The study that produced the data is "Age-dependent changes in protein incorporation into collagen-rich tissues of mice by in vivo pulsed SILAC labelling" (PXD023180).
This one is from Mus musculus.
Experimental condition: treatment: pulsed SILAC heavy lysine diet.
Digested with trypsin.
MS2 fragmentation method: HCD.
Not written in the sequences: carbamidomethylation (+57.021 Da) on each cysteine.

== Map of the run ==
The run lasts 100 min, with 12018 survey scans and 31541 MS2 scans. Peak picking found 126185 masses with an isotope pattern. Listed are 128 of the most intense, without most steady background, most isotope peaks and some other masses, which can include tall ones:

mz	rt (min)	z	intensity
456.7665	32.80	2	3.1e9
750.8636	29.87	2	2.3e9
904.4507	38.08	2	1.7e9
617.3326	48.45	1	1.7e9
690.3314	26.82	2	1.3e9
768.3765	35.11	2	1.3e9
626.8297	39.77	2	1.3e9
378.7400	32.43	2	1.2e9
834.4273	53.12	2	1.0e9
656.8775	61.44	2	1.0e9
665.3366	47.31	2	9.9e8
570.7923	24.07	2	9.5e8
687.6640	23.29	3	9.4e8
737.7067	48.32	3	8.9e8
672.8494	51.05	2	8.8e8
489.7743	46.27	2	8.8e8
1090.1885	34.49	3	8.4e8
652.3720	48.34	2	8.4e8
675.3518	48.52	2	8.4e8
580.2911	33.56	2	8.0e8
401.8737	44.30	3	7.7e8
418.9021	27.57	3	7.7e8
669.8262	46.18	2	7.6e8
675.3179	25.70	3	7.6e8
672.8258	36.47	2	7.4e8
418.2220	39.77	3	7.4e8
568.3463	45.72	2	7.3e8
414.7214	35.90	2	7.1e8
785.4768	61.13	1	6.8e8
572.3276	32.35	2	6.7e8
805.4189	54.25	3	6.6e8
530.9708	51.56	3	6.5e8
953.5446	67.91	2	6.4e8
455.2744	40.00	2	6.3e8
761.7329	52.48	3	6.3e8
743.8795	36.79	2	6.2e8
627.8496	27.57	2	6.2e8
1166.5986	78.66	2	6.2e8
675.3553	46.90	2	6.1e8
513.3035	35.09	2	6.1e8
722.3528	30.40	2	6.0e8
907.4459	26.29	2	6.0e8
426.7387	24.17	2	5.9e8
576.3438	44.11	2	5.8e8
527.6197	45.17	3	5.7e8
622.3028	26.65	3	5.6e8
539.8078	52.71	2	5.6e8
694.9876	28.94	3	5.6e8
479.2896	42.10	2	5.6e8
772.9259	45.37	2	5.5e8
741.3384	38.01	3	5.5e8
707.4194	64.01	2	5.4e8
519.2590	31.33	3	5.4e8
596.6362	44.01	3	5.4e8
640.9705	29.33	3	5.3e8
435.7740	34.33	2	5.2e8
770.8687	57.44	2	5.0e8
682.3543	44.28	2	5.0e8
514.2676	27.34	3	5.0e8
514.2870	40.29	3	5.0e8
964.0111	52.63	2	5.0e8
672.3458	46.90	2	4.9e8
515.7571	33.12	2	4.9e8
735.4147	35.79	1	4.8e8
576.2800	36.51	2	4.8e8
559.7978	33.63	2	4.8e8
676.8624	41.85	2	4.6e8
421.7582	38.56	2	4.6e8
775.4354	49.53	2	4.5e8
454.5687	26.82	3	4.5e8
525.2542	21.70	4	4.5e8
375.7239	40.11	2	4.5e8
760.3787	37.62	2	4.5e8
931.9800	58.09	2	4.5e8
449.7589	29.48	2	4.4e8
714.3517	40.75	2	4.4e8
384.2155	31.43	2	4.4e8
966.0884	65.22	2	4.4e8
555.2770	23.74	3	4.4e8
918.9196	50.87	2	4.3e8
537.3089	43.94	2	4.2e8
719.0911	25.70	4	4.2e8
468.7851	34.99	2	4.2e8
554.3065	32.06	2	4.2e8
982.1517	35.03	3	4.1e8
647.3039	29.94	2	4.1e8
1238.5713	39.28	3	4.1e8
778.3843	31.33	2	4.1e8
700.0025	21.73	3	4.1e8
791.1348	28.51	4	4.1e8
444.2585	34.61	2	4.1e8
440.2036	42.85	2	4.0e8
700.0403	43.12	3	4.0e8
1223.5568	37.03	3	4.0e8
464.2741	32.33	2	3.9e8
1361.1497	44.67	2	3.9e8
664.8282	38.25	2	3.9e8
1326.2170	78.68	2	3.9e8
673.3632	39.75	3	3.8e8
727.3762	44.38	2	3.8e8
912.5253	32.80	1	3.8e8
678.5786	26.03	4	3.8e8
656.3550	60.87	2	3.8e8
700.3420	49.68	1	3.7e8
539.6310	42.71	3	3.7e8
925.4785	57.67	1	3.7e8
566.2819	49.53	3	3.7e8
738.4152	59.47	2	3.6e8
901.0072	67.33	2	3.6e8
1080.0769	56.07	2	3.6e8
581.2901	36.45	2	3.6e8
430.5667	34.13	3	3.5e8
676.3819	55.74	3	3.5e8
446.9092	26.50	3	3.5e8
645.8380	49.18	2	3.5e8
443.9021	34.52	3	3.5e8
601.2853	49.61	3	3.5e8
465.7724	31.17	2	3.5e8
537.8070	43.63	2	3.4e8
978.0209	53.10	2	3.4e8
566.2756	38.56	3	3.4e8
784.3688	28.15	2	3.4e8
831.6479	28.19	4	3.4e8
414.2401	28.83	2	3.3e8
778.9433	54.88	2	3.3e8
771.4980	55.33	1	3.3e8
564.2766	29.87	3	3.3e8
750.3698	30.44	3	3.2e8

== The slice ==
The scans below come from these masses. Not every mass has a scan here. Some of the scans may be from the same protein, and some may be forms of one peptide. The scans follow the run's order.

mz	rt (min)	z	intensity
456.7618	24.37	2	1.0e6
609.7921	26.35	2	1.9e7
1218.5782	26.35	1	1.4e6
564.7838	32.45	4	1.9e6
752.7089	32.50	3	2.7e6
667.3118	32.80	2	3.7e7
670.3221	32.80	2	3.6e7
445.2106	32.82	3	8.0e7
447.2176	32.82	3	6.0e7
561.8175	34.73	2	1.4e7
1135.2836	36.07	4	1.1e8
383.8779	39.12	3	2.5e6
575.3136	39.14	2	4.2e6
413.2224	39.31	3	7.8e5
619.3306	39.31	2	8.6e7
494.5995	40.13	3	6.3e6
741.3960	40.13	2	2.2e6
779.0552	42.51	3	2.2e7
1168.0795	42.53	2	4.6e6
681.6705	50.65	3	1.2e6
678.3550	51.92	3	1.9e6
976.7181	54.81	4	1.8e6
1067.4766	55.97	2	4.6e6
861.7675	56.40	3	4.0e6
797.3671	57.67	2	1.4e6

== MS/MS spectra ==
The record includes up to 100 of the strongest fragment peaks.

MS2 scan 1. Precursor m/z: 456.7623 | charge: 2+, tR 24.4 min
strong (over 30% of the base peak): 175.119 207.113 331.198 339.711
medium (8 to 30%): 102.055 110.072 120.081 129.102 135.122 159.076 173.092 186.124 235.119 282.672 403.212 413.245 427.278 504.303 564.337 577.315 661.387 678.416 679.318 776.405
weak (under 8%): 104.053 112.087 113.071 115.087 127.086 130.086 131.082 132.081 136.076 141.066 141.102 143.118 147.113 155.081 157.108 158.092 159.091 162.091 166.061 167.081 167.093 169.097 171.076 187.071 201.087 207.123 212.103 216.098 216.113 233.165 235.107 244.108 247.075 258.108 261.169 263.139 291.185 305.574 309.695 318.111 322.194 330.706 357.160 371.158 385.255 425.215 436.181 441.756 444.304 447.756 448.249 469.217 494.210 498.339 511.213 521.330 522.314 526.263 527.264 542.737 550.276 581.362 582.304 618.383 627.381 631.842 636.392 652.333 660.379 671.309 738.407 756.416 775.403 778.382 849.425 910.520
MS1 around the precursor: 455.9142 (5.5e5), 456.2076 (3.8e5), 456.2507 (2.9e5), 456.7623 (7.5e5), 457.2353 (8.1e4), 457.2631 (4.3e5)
Peak annotations: {"Imm-H": 110.072, "Imm-R-NH3": 112.087, "Imm-F": 120.081, "y(1)-H2O": 157.108, "y(1)-NH3": 158.092, "y(1)": 175.119, "a(2)": 207.113, "PH-CO internal": 207.123, "b(2)": 235.107, "PH internal": 235.119, "y(4)-NH3²⁺": 282.672, "y(4)²⁺": 291.185, "y(5)-NH3²⁺": 331.198, "y(5)²⁺": 339.711, "y(6)²⁺": 413.245, "y(3)-NH3": 427.278, "y(3)": 444.304, "parent-H2O²⁺": 447.756, "parent-NH3²⁺": 448.249, "b(4)": 469.217, "PHLR internal": 504.303, "y(4)-NH3": 564.337, "y(4)": 581.362, "b(5)": 582.304, "y(5)-NH3": 661.387, "y(5)": 678.416, "b(6)": 738.407}
Best hit: SFPHLRR
Probability: 0.99
Protein: Annexin A1 (Anxa1, P10107)

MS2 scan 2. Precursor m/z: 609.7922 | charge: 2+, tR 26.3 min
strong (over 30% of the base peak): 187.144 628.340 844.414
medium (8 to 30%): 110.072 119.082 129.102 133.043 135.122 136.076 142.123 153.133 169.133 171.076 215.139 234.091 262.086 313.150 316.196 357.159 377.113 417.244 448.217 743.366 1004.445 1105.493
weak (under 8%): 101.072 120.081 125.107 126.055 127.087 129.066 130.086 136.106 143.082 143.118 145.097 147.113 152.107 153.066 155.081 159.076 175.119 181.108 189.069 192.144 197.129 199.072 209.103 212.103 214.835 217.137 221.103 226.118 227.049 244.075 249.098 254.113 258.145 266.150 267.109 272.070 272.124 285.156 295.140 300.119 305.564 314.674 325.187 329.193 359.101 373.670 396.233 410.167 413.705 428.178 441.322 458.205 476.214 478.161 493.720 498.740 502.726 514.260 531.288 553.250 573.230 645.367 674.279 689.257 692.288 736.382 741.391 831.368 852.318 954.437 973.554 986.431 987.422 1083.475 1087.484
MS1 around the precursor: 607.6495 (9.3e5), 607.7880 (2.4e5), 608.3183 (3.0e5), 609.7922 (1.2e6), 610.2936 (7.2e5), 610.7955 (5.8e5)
Peak annotations: {"Imm-C(cam)": 133.043, "y(1)-H2O": 135.122, "Imm-Y": 136.076, "y(1)-NH3": 136.106, "y(1)": 153.133, "a(2)": 187.144, "b(2)-H2O": 197.129, "PN internal": 212.103, "b(2)": 215.139, "TC-CO internal": 234.091, "TC-H2O internal": 244.075, "TC internal": 262.086, "PNT-H2O internal": 295.140, "PNT internal": 313.150, "y(5)²⁺": 314.674, "y(2)": 316.196, "b(3)-H2O": 357.159, "CTD-H2O internal": 359.101, "CTD internal": 377.113, "y(7)-H2O²⁺": 413.705, "y(3)": 417.244, "TDPN internal": 428.178, "a(4)": 448.217, "b(4)-H2O": 458.205, "b(4)": 476.214, "TCTD internal": 478.161, "y(8)-H2O²⁺": 493.720, "y(8)²⁺": 502.726, "y(4)-NH3": 514.260, "y(4)": 531.288, "y(9)²⁺": 553.250, "b(5)-H2O": 573.230, "y(5)": 628.340, "y(6)": 743.366, "y(7)": 844.414, "y(8)-H2O": 986.431, "y(8)-NH3": 987.422, "y(8)": 1004.445, "y(9)-H2O": 1087.484, "y(9)": 1105.493}
Best hit: ITCTDPNTYK[Label:13C(6)]
Probability: 0.99
Protein: Aggrecan core protein (Acan, Q61282)

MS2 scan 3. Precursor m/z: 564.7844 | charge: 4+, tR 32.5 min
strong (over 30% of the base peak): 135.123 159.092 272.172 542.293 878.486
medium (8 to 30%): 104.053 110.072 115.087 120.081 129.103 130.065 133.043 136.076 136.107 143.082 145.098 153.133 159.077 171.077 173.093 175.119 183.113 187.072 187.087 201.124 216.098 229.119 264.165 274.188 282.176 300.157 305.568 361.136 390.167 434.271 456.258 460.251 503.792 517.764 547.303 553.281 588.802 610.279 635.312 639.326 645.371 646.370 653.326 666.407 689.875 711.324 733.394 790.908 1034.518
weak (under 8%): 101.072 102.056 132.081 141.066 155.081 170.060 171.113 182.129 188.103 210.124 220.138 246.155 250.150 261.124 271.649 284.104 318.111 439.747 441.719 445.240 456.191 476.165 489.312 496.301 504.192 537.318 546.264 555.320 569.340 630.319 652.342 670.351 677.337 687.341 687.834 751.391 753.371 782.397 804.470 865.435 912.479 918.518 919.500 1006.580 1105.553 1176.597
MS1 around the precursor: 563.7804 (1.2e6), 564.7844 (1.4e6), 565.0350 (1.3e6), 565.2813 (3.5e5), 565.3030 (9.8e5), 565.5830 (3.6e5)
Peak annotations: {"Imm-Q": 101.072, "Imm-E": 102.056, "Imm-M": 104.053, "y(1)-H2O": 135.123, "Imm-Y": 136.076, "y(1)-NH3": 136.107, "y(1)": 153.133, "Imm-W": 159.092, "y(2)-H2O": 264.165, "y(4)²⁺": 271.649, "y(2)": 282.176, "LGE internal": 300.157, "GEM internal": 318.111, "PYE internal": 390.167, "b(4)": 434.271, "y(3)": 445.240, "y(7)²⁺": 460.251, "GEMW internal": 504.192, "y(8)²⁺": 517.764, "y(4)": 542.293, "b(5)-H2O": 547.303, "y(9)²⁺": 553.281, "y(10)²⁺": 588.802, "y(11)-H2O²⁺": 630.319, "y(11)²⁺": 639.326, "y(5)-H2O": 652.342, "y(5)-NH3": 653.326, "y(5)": 670.351, "y(12)-H2O²⁺": 687.341, "y(12)-NH3²⁺": 687.834, "b(6)": 751.391, "y(13)²⁺": 753.371, "y(6)": 804.470, "b(7)": 865.435, "y(7)": 919.500, "y(8)": 1034.518, "y(9)": 1105.553, "y(10)": 1176.597}
Best hit: K[Label:13C(6)]LGEMWNNTAADDK[Label:13C(6)]QPYEK[Label:13C(6)]
Probability: 0.99
Protein: High mobility group protein B1 (Hmgb1, P63158)

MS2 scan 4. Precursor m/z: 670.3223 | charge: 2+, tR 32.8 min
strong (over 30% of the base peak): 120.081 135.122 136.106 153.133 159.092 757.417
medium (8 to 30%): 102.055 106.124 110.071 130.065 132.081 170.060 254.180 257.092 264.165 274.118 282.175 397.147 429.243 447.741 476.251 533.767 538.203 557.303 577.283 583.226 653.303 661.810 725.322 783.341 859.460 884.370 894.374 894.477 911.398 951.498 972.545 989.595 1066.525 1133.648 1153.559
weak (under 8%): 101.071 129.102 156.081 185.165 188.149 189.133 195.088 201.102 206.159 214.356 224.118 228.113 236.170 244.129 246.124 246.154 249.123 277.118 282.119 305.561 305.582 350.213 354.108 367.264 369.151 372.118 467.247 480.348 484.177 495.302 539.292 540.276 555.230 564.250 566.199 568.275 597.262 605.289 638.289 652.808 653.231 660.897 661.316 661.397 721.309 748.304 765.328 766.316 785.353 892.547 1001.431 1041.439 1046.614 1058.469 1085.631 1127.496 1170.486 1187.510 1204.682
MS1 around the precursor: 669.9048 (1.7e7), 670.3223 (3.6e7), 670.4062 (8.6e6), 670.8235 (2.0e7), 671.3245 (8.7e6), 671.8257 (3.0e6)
Peak annotations: {"Imm-Q": 101.071, "Imm-E": 102.055, "Imm-H": 110.071, "Imm-F": 120.081, "y(1)-H2O": 135.122, "y(1)-NH3": 136.106, "y(1)": 153.133, "Imm-W": 159.092, "GH internal": 195.088, "a(2)": 246.124, "FE-CO internal": 249.123, "y(2)-H2O": 264.165, "b(2)": 274.118, "FE internal": 277.118, "GHS internal": 282.119, "y(2)": 282.175, "SDGH internal": 397.147, "y(3)": 429.243, "y(7)²⁺": 447.741, "y(8)-H2O²⁺": 467.247, "y(8)²⁺": 476.251, "y(9)²⁺": 533.767, "y(4)-H2O": 539.292, "y(4)-NH3": 540.276, "a(5)": 555.230, "y(4)": 557.303, "y(10)-H2O²⁺": 568.275, "y(10)²⁺": 577.283, "b(5)": 583.226, "parent-H2O²⁺": 661.316, "parent-NH3²⁺": 661.810, "y(6)": 757.417, "b(7)-H2O": 765.328, "b(7)": 783.341, "b(8)-NH3": 894.374, "y(7)": 894.477, "b(8)": 911.398, "y(8)": 951.498, "b(9)-NH3": 1041.439, "b(9)": 1058.469, "y(9)": 1066.525, "y(10)": 1153.559, "b(10)-NH3": 1170.486, "b(10)": 1187.510}
Best hit: WSDGHSLQFEK[Label:13C(6)]
Probability: 0.99
Protein: Aggrecan core protein (Acan, Q61282)

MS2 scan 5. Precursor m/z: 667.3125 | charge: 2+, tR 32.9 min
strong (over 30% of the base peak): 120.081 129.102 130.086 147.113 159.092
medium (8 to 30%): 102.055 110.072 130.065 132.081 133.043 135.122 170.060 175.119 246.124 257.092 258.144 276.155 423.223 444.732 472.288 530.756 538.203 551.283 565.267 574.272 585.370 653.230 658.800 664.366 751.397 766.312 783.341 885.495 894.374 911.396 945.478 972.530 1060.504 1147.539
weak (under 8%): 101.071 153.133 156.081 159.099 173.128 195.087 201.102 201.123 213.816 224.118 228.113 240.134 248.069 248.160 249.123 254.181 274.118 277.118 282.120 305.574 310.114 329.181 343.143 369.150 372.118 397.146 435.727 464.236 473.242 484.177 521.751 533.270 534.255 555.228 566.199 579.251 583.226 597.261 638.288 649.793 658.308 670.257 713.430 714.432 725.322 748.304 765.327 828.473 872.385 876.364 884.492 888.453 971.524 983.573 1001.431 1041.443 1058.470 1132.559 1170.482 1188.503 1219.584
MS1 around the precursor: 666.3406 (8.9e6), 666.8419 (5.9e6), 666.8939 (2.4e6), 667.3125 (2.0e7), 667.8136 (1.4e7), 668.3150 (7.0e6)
Relative to scan 4, this peptide measures about 6.02 Da lighter. The peaks in common include scan 4's b(2), b(5), b(7), b(8) and b(9). Shifted by that mass: that scan's y(1) to 147.113, y(2) to 276.155, y(3) to 423.223, y(4) to 551.283, y(6) to 751.397.
Peak annotations: {"Imm-Q": 101.071, "Imm-E": 102.055, "Imm-H": 110.072, "Imm-F": 120.081, "y(1)-H2O": 129.102, "y(1)-NH3": 130.086, "y(1)": 147.113, "Imm-W": 159.092, "GH internal": 195.087, "a(2)": 246.124, "FE-CO internal": 249.123, "y(2)-H2O": 258.144, "b(2)": 274.118, "y(2)": 276.155, "FE internal": 277.118, "GHS internal": 282.120, "DGH internal": 310.114, "SLQ internal": 329.181, "SDGH internal": 397.146, "y(3)": 423.223, "y(7)-H2O²⁺": 435.727, "y(7)²⁺": 444.732, "y(8)-H2O²⁺": 464.236, "y(8)²⁺": 473.242, "y(9)-H2O²⁺": 521.751, "y(9)²⁺": 530.756, "y(4)-H2O": 533.270, "y(4)-NH3": 534.255, "y(4)": 551.283, "a(5)": 555.228, "y(10)-H2O²⁺": 565.267, "y(10)²⁺": 574.272, "b(5)": 583.226, "parent-H2O²⁺": 658.308, "parent-NH3²⁺": 658.800, "y(5)": 664.366, "b(6)": 670.257, "y(6)": 751.397, "b(7)-H2O": 765.327, "b(7)": 783.341, "y(7)": 888.453, "b(8)-NH3": 894.374, "b(8)": 911.396, "y(8)": 945.478, "b(9)-NH3": 1041.443, "b(9)": 1058.470, "y(9)": 1060.504, "y(10)": 1147.539, "b(10)-NH3": 1170.482}
Best hit: WSDGHSLQFEK
Probability: 0.99
Protein: Aggrecan core protein (Acan, Q61282)
Likely interfering peptide: ISCSGNQLPTVR, charge 2, m/z 666.34; its peaks: y(1) 175.119, b(2) 201.123, y(4) 472.288, y(5) 585.370, y(6) 713.430, y(8) 884.492, y(9) 971.524

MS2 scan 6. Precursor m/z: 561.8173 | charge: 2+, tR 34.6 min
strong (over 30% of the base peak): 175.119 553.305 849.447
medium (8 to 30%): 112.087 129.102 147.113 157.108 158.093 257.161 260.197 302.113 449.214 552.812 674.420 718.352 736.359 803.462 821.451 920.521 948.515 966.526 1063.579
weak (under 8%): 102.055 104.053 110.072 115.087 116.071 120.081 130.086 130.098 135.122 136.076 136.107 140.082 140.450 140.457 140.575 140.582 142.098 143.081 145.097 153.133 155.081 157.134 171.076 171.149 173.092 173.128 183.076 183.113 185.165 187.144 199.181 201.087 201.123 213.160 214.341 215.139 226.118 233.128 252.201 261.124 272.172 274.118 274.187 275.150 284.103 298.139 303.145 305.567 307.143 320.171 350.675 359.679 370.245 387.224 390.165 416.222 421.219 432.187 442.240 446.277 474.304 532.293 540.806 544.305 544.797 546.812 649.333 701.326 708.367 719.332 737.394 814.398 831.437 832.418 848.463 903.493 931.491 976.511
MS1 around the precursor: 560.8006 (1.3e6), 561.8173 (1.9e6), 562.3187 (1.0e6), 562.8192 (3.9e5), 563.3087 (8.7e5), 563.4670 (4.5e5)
Peak annotations: {"Imm-E": 102.055, "Imm-R-NH3": 112.087, "Imm-Y": 136.076, "y(1)-H2O": 157.108, "y(1)-NH3": 158.093, "IS-CO internal": 173.128, "y(1)": 175.119, "IS-H2O internal": 183.113, "LV-CO internal": 185.165, "IS internal": 201.123, "LV internal": 213.160, "y(2)-NH3": 257.161, "y(2)": 274.187, "b(2)-NH3": 303.145, "b(2)": 320.171, "b(6)-H2O²⁺": 359.679, "y(3)-NH3": 370.245, "SSLV internal": 387.224, "b(7)-H2O²⁺": 416.222, "a(3)": 421.219, "b(3)-NH3": 432.187, "b(3)": 449.214, "y(4)": 474.304, "parent-H2O²⁺": 552.812, "parent-NH3²⁺": 553.305, "b(5)": 649.333, "y(6)": 674.420, "a(6)": 708.367, "b(6)-H2O": 718.352, "b(6)-NH3": 719.332, "b(6)": 736.359, "y(7)": 803.462, "a(7)": 821.451, "b(7)-H2O": 831.437, "b(7)-NH3": 832.418, "b(7)": 849.447, "a(8)": 920.521, "b(8)-NH3": 931.491, "b(8)": 948.515, "y(8)": 966.526}
Best hit: RYEISSLVR
Probability: 0.99
Protein: Aggrecan core protein (Acan, Q61282)

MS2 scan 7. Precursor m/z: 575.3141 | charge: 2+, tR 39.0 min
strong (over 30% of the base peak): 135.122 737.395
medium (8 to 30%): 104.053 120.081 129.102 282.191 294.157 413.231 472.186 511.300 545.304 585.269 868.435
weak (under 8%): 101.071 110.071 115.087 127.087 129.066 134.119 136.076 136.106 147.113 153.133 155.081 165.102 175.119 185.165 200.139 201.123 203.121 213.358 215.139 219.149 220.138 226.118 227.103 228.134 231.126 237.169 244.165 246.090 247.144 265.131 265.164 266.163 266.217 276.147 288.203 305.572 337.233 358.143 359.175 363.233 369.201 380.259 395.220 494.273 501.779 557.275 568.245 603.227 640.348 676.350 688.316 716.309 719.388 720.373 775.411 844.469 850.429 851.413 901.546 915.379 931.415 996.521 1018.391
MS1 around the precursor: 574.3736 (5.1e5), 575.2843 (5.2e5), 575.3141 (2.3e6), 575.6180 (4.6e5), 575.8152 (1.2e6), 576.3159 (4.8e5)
Peak annotations: {"Imm-M": 104.053, "Imm-F": 120.081, "y(1)-H2O": 135.122, "y(1)-NH3": 136.106, "y(1)": 153.133, "NI-CO internal": 200.139, "PE internal": 227.103, "NI internal": 228.134, "MN internal": 246.090, "b(2)-NH3": 265.164, "K[Label:13C(6)]M internal": 266.163, "y(2)": 266.217, "b(2)": 282.191, "MPE internal": 358.143, "MNI internal": 359.175, "y(3)-NH3": 363.233, "y(6)²⁺": 369.201, "y(3)": 380.259, "b(3)-H2O": 395.220, "b(3)": 413.231, "PEMN internal": 472.186, "y(4)-NH3": 494.273, "y(8)²⁺": 501.779, "y(4)": 511.300, "PEMNI internal": 585.269, "y(5)": 640.348, "y(6)-H2O": 719.388, "y(6)-NH3": 720.373, "y(6)": 737.395, "y(7)-H2O": 850.429, "y(7)-NH3": 851.413, "y(7)": 868.435}
Best hit: FK[Label:13C(6)]MPEMNIK[Label:13C(6)]
Probability: 0.99
Protein: AHNAK nucleoprotein (Ahnak, E9Q616)

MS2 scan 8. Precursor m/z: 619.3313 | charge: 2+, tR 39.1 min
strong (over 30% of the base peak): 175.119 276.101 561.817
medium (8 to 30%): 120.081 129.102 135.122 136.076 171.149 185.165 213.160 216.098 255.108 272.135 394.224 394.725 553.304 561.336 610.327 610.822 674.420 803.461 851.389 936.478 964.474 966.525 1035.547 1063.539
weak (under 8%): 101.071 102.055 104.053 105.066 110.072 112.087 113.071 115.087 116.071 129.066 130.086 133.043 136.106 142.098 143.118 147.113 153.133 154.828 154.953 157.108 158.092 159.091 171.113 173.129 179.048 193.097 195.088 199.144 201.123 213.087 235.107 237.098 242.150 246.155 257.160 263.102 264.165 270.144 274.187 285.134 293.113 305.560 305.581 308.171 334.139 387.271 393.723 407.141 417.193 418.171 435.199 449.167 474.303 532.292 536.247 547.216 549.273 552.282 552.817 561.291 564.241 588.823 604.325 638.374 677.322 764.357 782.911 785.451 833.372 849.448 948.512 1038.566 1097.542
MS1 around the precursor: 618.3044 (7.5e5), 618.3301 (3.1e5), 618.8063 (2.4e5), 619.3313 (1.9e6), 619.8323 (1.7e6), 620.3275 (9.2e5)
Compared with scan 6, the neutral mass is about 115.03 Da heavier. Recurring here: that scan's y(1), y(2), y(4), y(6), y(7) and y(8). Moved by the same mass: that scan's b(2) to 435.199 (b(3) here), b(3) to 564.241 (b(4) here), b(5) to 764.357 (b(6) here), b(6) to 851.389 (b(7) here), b(7) to 964.474 (b(8) here).
Peak annotations: {"Imm-E": 102.055, "Imm-R-NH3": 112.087, "Imm-Y": 136.076, "y(1)-H2O": 157.108, "y(1)-NH3": 158.092, "IS-CO internal": 173.129, "y(1)": 175.119, "LV-CO internal": 185.165, "IS internal": 201.123, "LV internal": 213.160, "b(2)-NH3": 255.108, "y(2)-NH3": 257.160, "b(2)": 272.135, "y(2)": 274.187, "YE internal": 293.113, "y(3)": 387.271, "y(7)-NH3²⁺": 393.723, "EISS internal": 417.193, "b(3)-NH3": 418.171, "b(3)": 435.199, "y(4)": 474.303, "a(4)": 536.247, "b(4)-NH3": 547.216, "y(9)-H2O²⁺": 552.817, "y(9)-NH3²⁺": 553.304, "y(5)": 561.336, "y(9)²⁺": 561.817, "b(4)": 564.241, "parent-H2O²⁺": 610.327, "parent-NH3²⁺": 610.822, "y(6)": 674.420, "b(5)": 677.322, "b(6)": 764.357, "y(7)-H2O": 785.451, "y(7)": 803.461, "b(7)-H2O": 833.372, "b(7)": 851.389, "a(8)": 936.478, "y(8)-H2O": 948.512, "b(8)": 964.474, "y(8)": 966.525, "a(9)": 1035.547, "b(9)": 1063.539}
Best hit: DRYEISSLVR
Probability: 0.99
Protein: Aggrecan core protein (Acan, Q61282)

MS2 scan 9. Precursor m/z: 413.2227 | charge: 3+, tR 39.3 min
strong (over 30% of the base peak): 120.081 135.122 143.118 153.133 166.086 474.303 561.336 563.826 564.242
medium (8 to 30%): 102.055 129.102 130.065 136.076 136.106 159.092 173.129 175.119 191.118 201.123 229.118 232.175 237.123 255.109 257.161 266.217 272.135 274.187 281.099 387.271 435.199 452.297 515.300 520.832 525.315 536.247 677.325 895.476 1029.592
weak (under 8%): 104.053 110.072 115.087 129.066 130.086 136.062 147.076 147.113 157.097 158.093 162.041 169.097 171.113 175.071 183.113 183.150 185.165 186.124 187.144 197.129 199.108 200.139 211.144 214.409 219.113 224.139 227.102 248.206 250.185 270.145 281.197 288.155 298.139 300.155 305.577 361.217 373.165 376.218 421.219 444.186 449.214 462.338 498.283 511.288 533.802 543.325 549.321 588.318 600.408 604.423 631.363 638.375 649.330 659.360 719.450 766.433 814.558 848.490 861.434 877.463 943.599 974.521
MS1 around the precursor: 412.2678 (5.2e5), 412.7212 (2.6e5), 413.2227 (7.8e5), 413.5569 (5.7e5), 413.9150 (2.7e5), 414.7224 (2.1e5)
Same neutral mass as scan 8, at another charge and at about the same time. Recurring here: that scan's b(3), b(4), b(5), y(1), y(2), y(3), y(4) and y(5).
Peak annotations: {"Imm-E": 102.055, "Imm-Y": 136.076, "y(1)-NH3": 158.093, "y(1)": 175.119, "b(2)-NH3": 255.109, "y(2)-NH3": 257.161, "ISS-H2O internal": 270.145, "b(2)": 272.135, "y(2)": 274.187, "ISS internal": 288.155, "y(3)": 387.271, "b(3)": 435.199, "RYE internal": 449.214, "y(4)": 474.303, "a(4)": 536.247, "y(5)-H2O": 543.325, "y(5)": 561.336, "b(4)": 564.242, "a(5)": 649.330, "b(5)": 677.325}
Best hit: DRYEISSLVR
Probability: 0.99
Protein: Aggrecan core protein (Acan, Q61282)

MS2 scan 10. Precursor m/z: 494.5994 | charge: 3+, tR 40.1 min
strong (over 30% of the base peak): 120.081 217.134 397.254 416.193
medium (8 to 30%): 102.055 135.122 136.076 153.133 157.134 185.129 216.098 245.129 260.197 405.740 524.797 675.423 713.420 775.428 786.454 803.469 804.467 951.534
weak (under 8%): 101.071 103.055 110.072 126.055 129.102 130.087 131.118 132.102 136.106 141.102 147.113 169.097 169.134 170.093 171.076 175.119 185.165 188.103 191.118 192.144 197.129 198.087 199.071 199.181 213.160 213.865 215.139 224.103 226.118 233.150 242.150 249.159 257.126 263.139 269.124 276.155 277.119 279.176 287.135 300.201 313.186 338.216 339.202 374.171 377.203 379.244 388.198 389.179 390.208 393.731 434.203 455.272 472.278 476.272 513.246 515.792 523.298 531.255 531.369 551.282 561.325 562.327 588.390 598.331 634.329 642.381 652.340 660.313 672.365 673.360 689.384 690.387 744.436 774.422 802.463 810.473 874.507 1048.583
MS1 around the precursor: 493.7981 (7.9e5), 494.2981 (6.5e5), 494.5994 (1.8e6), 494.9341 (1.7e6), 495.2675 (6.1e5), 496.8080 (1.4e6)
Peak annotations: {"a(1)": 101.071, "Imm-E": 102.055, "Imm-F": 120.081, "y(1)-H2O": 135.122, "y(1)-NH3": 136.106, "y(1)": 153.133, "a(2)": 188.103, "GK[Label:13C(6)] internal": 192.144, "b(2)-H2O": 198.087, "b(2)-NH3": 199.071, "b(2)": 216.098, "FP-CO internal": 217.134, "FP internal": 245.129, "b(3)-H2O": 269.124, "FE internal": 277.119, "SGK[Label:13C(6)] internal": 279.176, "b(3)": 287.135, "y(2)": 300.201, "y(6)²⁺": 338.216, "PFE internal": 374.171, "y(3)-H2O": 379.244, "y(7)-H2O²⁺": 393.731, "y(3)": 397.254, "b(4)-H2O": 416.193, "b(4)": 434.203, "y(8)²⁺": 476.272, "b(5)-H2O": 513.246, "y(9)-H2O²⁺": 515.792, "y(9)²⁺": 524.797, "b(5)": 531.255, "y(4)": 531.369, "y(5)": 588.390, "y(10)²⁺": 598.331, "PFESGK[Label:13C(6)] internal": 652.340, "b(6)-H2O": 660.313, "y(6)": 675.423, "y(7)-H2O": 786.454, "y(7)": 804.467, "y(8)": 951.534, "y(9)": 1048.583}
Best hit: QSAFPFESGK[Label:13C(6)]PFK[Label:13C(6)]
Probability: 0.99
Protein: Galectin-3 (Lgals3, P16110)

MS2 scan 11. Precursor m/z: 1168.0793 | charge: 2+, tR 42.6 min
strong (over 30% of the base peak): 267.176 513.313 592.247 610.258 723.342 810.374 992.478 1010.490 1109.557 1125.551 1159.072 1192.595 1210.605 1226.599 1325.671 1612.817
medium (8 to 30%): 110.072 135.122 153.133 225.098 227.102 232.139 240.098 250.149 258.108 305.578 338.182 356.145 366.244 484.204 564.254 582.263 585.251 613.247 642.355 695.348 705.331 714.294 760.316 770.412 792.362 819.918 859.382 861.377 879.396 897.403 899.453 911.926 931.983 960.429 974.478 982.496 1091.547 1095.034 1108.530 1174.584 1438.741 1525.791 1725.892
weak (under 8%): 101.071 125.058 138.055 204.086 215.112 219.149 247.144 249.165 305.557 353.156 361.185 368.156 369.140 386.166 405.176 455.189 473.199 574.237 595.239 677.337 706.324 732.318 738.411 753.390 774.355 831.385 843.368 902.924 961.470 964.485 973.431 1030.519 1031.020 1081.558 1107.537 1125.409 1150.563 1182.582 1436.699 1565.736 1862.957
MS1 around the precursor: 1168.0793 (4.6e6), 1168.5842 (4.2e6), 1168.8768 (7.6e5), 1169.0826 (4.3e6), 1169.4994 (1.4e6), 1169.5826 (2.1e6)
Peak annotations: {"Imm-Q": 101.071, "Imm-H": 110.072, "y(1)-H2O": 135.122, "y(1)": 153.133, "FV-CO internal": 219.149, "SH internal": 225.098, "PE internal": 227.102, "b(2)-H2O": 240.098, "FV internal": 247.144, "y(2)-H2O": 249.165, "y(2)-NH3": 250.149, "b(2)": 258.108, "y(2)": 267.176, "SHL internal": 338.182, "QSH internal": 353.156, "PEE internal": 356.145, "FVN internal": 361.185, "y(3)": 366.244, "b(3)-H2O": 368.156, "b(3)-NH3": 369.140, "b(3)": 386.166, "QEF internal": 405.176, "b(4)-H2O": 455.189, "b(4)": 473.199, "PEEQ internal": 484.204, "y(4)": 513.313, "a(5)": 582.263, "b(5)-H2O": 592.247, "b(5)": 610.258, "PEEQE internal": 613.247, "y(5)": 642.355, "a(6)": 695.348, "b(6)-H2O": 705.331, "b(6)-H2O iso1": 706.324, "b(6)": 723.342, "y(6)-NH3": 753.390, "PEEQEF internal": 760.316, "y(6)": 770.412, "b(7)-H2O": 792.362, "b(7)": 810.374, "b(8)-H2O": 879.396, "b(8)": 897.403, "y(7)": 899.453, "b(16)-H2O²⁺": 902.924, "b(16)²⁺": 911.926, "y(16)²⁺": 931.983, "a(9)": 982.496, "b(9)-H2O": 992.478, "b(9)": 1010.490, "y(18)-H2O²⁺": 1030.519, "y(18)-NH3²⁺": 1031.020, "a(10)": 1081.558, "b(10)-H2O": 1091.547, "y(19)-NH3²⁺": 1095.034, "y(9)-H2O": 1107.537, "y(9)-NH3": 1108.530, "b(10)": 1109.557, "y(9)": 1125.551, "parent-H2O²⁺": 1159.072, "b(11)-H2O": 1192.595, "b(11)": 1210.605, "y(10)": 1226.599, "y(11)": 1325.671, "b(13)": 1436.699, "y(12)": 1438.741, "y(13)": 1525.791, "b(14)": 1565.736, "y(14)": 1612.817, "y(15)": 1725.892, "y(16)": 1862.957}
Best hit: EQQSHLSSIVTPEEQEFVNK[Label:13C(6)]
Probability: 0.99
Protein: Aggrecan core protein (Acan, Q61282)

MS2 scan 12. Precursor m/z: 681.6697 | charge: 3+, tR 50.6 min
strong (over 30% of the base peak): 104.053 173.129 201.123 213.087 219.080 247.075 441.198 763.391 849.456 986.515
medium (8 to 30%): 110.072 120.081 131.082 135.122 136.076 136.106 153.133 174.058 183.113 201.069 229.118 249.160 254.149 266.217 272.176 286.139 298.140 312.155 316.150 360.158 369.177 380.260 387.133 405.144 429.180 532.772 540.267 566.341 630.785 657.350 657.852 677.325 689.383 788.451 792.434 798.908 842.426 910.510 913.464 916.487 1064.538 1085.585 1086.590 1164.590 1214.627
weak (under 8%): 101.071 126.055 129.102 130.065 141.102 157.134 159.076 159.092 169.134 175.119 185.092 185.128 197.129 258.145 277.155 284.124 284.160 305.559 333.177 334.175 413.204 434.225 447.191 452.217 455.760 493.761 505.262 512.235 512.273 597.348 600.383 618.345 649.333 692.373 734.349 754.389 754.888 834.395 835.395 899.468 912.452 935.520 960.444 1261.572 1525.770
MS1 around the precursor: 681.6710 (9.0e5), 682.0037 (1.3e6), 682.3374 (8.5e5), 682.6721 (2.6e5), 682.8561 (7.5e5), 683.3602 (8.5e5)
Peak annotations: {"Imm-M": 104.053, "Imm-H": 110.072, "SA-CO internal": 131.082, "y(1)-H2O": 135.122, "y(1)-NH3": 136.106, "y(1)": 153.133, "SA internal": 159.076, "Imm-W": 159.092, "IS-CO internal": 173.129, "IS-H2O internal": 183.113, "PD-CO internal": 185.092, "IS internal": 201.123, "PD internal": 213.087, "a(2)": 219.080, "DI internal": 229.118, "b(2)": 247.075, "y(2)": 266.217, "APD internal": 284.124, "DIS-H2O internal": 298.140, "PDV internal": 312.155, "DIS internal": 316.150, "b(3)": 360.158, "y(3)": 380.260, "b(4)-H2O": 429.180, "PDVE internal": 441.198, "b(4)": 447.191, "y(8)²⁺": 493.761, "PDVEV internal": 540.267, "y(4)": 566.341, "y(11)²⁺": 657.350, "y(11)²⁺ iso1": 657.852, "PDVEVH internal": 677.325, "y(13)-H2O²⁺": 754.389, "y(13)-H2O²⁺ iso1": 754.888, "y(13)²⁺": 763.391, "y(6)": 792.434, "y(14)²⁺": 798.908, "y(15)²⁺": 842.426, "y(7)": 849.456, "y(8)": 986.515, "y(9)": 1085.585, "y(9) iso1": 1086.590, "y(10)": 1214.627, "y(13)": 1525.770}
Best hit: MDISAPDVEVHGPEWNLK[Label:13C(6)]
Probability: 0.99
Protein: AHNAK nucleoprotein (Ahnak, E9Q616)

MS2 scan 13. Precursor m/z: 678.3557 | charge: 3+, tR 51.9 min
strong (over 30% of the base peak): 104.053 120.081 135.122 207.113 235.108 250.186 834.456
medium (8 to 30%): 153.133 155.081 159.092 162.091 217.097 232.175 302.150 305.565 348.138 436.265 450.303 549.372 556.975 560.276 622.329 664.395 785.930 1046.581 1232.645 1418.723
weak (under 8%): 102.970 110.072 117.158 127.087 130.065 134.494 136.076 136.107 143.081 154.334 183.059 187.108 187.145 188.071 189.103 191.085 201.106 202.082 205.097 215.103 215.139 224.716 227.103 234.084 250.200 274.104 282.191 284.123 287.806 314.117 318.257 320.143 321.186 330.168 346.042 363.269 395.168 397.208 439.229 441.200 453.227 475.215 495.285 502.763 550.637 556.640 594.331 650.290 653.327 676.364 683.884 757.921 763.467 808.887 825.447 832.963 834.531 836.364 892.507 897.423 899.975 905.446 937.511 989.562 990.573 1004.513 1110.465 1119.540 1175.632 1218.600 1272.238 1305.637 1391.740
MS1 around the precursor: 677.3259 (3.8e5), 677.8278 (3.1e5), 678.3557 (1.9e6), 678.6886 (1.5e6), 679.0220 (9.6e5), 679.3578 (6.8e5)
Peak annotations: {"Imm-M": 104.053, "Imm-F": 120.081, "PG-CO internal": 127.087, "y(1)-H2O": 135.122, "y(1)-NH3": 136.107, "y(1)": 153.133, "PG internal": 155.081, "VS internal": 187.108, "GF internal": 205.097, "a(2)": 207.113, "VD internal": 215.103, "b(2)-H2O": 217.097, "PE internal": 227.103, "y(2)-H2O": 232.175, "b(2)": 235.108, "y(2)": 250.186, "FK[Label:13C(6)] internal": 282.191, "EGP internal": 284.123, "PGF internal": 302.150, "K[Label:13C(6)]GE internal": 321.186, "b(3)-H2O": 348.138, "y(3)": 363.269, "PGFK[Label:13C(6)] internal": 436.265, "PEVD internal": 441.200, "y(4)": 450.303, "y(9)²⁺": 495.285, "y(5)": 549.372, "y(16)³⁺": 556.640, "y(16)³⁺ iso1": 556.975, "PGFK[Label:13C(6)]GE internal": 622.329, "y(6)": 664.395, "y(13)²⁺": 683.884, "y(7)": 763.467, "y(15)²⁺": 785.930, "y(16)-H2O²⁺": 825.447, "y(16)²⁺": 834.456, "y(8)": 892.507, "y(17)²⁺": 899.975, "y(9)": 989.562, "y(9) iso1": 990.573, "y(10)": 1046.581, "y(11)": 1175.632, "y(12)": 1232.645}
Best hit: FSMPGFK[Label:13C(6)]GEGPEVDVSLPK[Label:13C(6)]
Probability: 0.99
Protein: AHNAK nucleoprotein (Ahnak, E9Q616)

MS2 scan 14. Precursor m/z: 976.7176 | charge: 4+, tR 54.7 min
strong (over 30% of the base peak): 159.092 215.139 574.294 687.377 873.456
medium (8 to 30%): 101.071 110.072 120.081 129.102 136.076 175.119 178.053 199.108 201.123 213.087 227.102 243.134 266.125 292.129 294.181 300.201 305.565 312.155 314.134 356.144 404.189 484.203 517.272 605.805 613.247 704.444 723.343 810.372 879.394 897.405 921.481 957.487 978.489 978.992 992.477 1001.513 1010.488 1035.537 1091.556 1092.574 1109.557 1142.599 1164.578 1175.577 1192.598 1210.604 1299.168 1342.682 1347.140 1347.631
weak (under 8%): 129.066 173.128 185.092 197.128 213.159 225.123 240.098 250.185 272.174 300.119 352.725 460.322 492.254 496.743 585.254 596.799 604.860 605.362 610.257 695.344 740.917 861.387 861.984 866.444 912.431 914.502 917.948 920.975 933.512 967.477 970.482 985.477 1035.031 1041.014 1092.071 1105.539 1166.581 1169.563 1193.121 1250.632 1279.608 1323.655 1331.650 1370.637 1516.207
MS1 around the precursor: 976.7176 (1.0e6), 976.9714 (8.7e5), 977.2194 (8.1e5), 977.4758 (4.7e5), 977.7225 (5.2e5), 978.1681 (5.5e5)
Peak annotations: {"Imm-Q": 101.071, "Imm-H": 110.072, "Imm-F": 120.081, "Imm-Y": 136.076, "Imm-W": 159.092, "LS-CO internal": 173.128, "y(1)": 175.119, "TP internal": 199.108, "LS internal": 201.123, "IV internal": 213.159, "PE internal": 227.102, "b(2)-H2O": 240.098, "YQ internal": 292.129, "PEE internal": 356.144, "y(3)": 404.189, "y(8)-H2O²⁺": 492.254, "b(9)-H2O²⁺": 496.743, "y(4)": 517.272, "y(5)": 574.294, "b(11)-H2O²⁺": 596.799, "b(11)²⁺": 605.805, "b(5)": 610.257, "y(6)": 687.377, "a(6)": 695.344, "b(6)": 723.343, "b(7)": 810.372, "y(7)": 873.456, "b(8)-H2O": 879.394, "b(8)": 897.405, "y(31)⁴⁺": 912.431, "y(15)²⁺": 917.948, "y(16)²⁺": 967.477, "b(9)-H2O": 992.477, "y(8)": 1001.513, "b(9)": 1010.488, "y(17)²⁺": 1041.014, "b(10)-H2O": 1091.556, "b(10)-H2O iso1": 1092.574, "y(18)²⁺": 1105.539, "b(10)": 1109.557, "y(9)": 1164.578, "b(11)-H2O": 1192.598, "b(11)": 1210.604, "y(10)": 1279.608, "y(22)²⁺": 1347.631, "b(24)²⁺": 1370.637, "b(26)²⁺": 1516.207}
Best hit: EQQSHLSSIVTPEEQ[Deamidated]EFVNKNAQDYQWIGLNDR
Probability: 0.45
Could also be: EQQSHLSSIVTPEEQEFVNKNAQDYQWIGLNDR isolated at M+1 (prob. 0.40); none of these (prob. 0.15)
Protein: Aggrecan core protein (Acan, Q61282)

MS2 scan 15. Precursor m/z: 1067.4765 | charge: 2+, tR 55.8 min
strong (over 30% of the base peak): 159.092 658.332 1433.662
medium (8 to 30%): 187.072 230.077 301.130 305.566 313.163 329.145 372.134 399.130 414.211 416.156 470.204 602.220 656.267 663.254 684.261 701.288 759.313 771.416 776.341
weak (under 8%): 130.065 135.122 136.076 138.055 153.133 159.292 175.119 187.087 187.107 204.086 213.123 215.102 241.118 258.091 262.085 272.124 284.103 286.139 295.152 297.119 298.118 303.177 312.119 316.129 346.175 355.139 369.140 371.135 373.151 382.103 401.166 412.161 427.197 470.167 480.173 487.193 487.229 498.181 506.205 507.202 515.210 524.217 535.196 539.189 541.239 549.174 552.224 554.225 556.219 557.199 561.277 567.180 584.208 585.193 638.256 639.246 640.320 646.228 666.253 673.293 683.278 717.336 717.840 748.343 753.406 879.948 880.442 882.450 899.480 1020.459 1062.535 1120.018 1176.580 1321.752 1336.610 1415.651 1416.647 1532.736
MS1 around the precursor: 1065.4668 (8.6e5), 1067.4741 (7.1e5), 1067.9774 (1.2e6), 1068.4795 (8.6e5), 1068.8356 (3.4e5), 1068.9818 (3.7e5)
Peak annotations: {"y(1)-H2O": 135.122, "Imm-Y": 136.076, "y(1)": 153.133, "Imm-W": 159.092, "b(2)": 187.072, "DV-CO internal": 187.107, "DV internal": 215.102, "ND internal": 230.077, "PC internal": 258.091, "TC internal": 262.085, "y(2)-H2O": 295.152, "EW-H2O internal": 298.118, "WN internal": 301.130, "y(2)": 313.163, "EW internal": 316.129, "NDV internal": 329.145, "PFT internal": 346.175, "b(3)-H2O": 355.139, "PCN internal": 372.134, "b(3)": 373.151, "y(3)": 414.211, "WND internal": 416.156, "b(4)-NH3": 470.167, "b(4)": 487.193, "PFTC internal": 506.205, "PCNY internal": 535.196, "y(4)": 561.277, "b(5)-H2O": 584.208, "b(5)-NH3": 585.193, "b(5)": 602.220, "y(5)-H2O": 640.320, "y(5)": 658.332, "PCNYQ internal": 663.254, "a(6)": 673.293, "b(6)-H2O": 683.278, "b(6)-NH3": 684.261, "b(6)": 701.288, "y(11)²⁺": 717.336, "y(11)²⁺ iso1": 717.840, "y(6)-H2O": 753.406, "y(6)": 771.416, "PCNYQL internal": 776.341, "y(7)-NH3": 882.450, "y(7)": 899.480, "y(8)": 1062.535, "y(9)": 1176.580, "y(10)": 1336.610, "y(11)-H2O": 1415.651, "y(11)-NH3": 1416.647, "y(11)": 1433.662, "y(12)": 1532.736}
Best hit: GEWNDVPCNYQLPFTCK[Label:13C(6)]
Probability: 0.99
Protein: Aggrecan core protein (Acan, Q61282)

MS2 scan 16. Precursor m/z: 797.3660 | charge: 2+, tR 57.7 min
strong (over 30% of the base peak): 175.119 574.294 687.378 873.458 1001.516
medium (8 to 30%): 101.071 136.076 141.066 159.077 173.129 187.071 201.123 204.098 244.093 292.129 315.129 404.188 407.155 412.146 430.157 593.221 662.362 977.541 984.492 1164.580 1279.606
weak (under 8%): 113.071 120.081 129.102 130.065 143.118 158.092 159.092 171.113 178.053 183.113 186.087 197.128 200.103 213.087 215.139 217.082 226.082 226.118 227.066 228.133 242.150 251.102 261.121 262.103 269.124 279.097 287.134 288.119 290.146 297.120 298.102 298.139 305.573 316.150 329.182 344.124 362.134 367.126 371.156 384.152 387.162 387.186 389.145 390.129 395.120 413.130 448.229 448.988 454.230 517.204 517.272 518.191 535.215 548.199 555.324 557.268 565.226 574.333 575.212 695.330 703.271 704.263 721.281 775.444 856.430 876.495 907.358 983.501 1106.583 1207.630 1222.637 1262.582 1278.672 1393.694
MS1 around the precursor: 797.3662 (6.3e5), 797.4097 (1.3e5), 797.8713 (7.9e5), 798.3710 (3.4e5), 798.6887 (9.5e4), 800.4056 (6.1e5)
Peak annotations: {"Imm-Q": 101.071, "Imm-Y": 136.076, "IG-CO internal": 143.118, "y(1)-NH3": 158.092, "a(2)": 159.077, "Imm-W": 159.092, "IG internal": 171.113, "y(1)": 175.119, "b(2)": 187.071, "AQ internal": 200.103, "LN internal": 228.133, "QD internal": 244.093, "DY-CO internal": 251.102, "DY internal": 279.097, "a(3)": 287.134, "y(2)": 290.146, "YQ internal": 292.129, "b(3)-H2O": 297.120, "b(3)-NH3": 298.102, "b(3)": 315.129, "y(3)-NH3": 387.162, "y(3)": 404.188, "QDY internal": 407.155, "b(4)-H2O": 412.146, "b(4)-NH3": 413.130, "b(4)": 430.157, "y(4)": 517.272, "QDYQ internal": 535.215, "y(5)-NH3": 557.268, "a(5)": 565.226, "y(5)": 574.294, "b(5)-H2O": 575.212, "b(5)": 593.221, "y(6)": 687.378, "y(11)-H2O²⁺": 695.330, "b(6)-H2O": 703.271, "b(6)": 721.281, "y(7)-NH3": 856.430, "y(7)": 873.458, "b(7)": 907.358, "y(8)-H2O": 983.501, "y(8)-NH3": 984.492, "y(8)": 1001.516, "y(9)": 1164.580, "y(10)-NH3": 1262.582, "y(10)": 1279.606}
Best hit: N[Deamidated]AQDYQWIGLNDR
Probability: 0.98
Protein: Aggrecan core protein (Acan, Q61282)

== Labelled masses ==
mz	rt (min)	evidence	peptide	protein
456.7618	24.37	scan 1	SFPHLRR	Anxa1
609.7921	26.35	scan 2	ITCTDPNTYK[Label:13C(6)]	Acan
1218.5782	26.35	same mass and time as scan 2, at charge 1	ITCTDPNTYK[Label:13C(6)]	Acan
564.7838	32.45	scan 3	K[Label:13C(6)]LGEMWNNTAADDK[Label:13C(6)]QPYEK[Label:13C(6)]	Hmgb1
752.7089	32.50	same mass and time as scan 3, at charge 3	K[Label:13C(6)]LGEMWNNTAADDK[Label:13C(6)]QPYEK[Label:13C(6)]	Hmgb1
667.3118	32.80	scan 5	WSDGHSLQFEK	Acan
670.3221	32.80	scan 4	WSDGHSLQFEK[Label:13C(6)]	Acan
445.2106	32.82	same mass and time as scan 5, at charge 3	WSDGHSLQFEK	Acan
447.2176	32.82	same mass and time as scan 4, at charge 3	WSDGHSLQFEK[Label:13C(6)]	Acan
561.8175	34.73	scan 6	RYEISSLVR	Acan
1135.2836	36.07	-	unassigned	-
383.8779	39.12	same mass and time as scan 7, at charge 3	FK[Label:13C(6)]MPEMNIK[Label:13C(6)]	Ahnak
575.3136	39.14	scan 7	FK[Label:13C(6)]MPEMNIK[Label:13C(6)]	Ahnak
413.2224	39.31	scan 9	DRYEISSLVR	Acan
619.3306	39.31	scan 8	DRYEISSLVR	Acan
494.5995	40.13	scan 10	QSAFPFESGK[Label:13C(6)]PFK[Label:13C(6)]	Lgals3
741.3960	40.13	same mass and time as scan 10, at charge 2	QSAFPFESGK[Label:13C(6)]PFK[Label:13C(6)]	Lgals3
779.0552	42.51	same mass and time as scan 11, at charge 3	EQQSHLSSIVTPEEQEFVNK[Label:13C(6)]	Acan
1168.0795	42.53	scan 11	EQQSHLSSIVTPEEQEFVNK[Label:13C(6)]	Acan
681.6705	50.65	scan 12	MDISAPDVEVHGPEWNLK[Label:13C(6)]	Ahnak
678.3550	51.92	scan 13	FSMPGFK[Label:13C(6)]GEGPEVDVSLPK[Label:13C(6)]	Ahnak
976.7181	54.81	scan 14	EQQSHLSSIVTPEEQ[Deamidated]EFVNKNAQDYQWIGLNDR (uncertain)	Acan
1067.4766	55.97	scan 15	GEWNDVPCNYQLPFTCK[Label:13C(6)]	Acan
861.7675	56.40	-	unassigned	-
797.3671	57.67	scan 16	N[Deamidated]AQDYQWIGLNDR	Acan

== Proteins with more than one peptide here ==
- Scans 2, 4, 5, 6, 8, 9, 11, 14, 15 and 16: 8 peptides of Aggrecan core protein (Acan, Q61282). These scans cover residues 1952-1984, 1992-2002, 2027-2043, 2066-2075 and 2103-2112 of its 2132 residues.
- Scans 7, 12 and 13: 3 peptides of AHNAK nucleoprotein (Ahnak, E9Q616). These scans cover residues 616-633, 1308-1316 and 3338-3356 of its 5656 residues.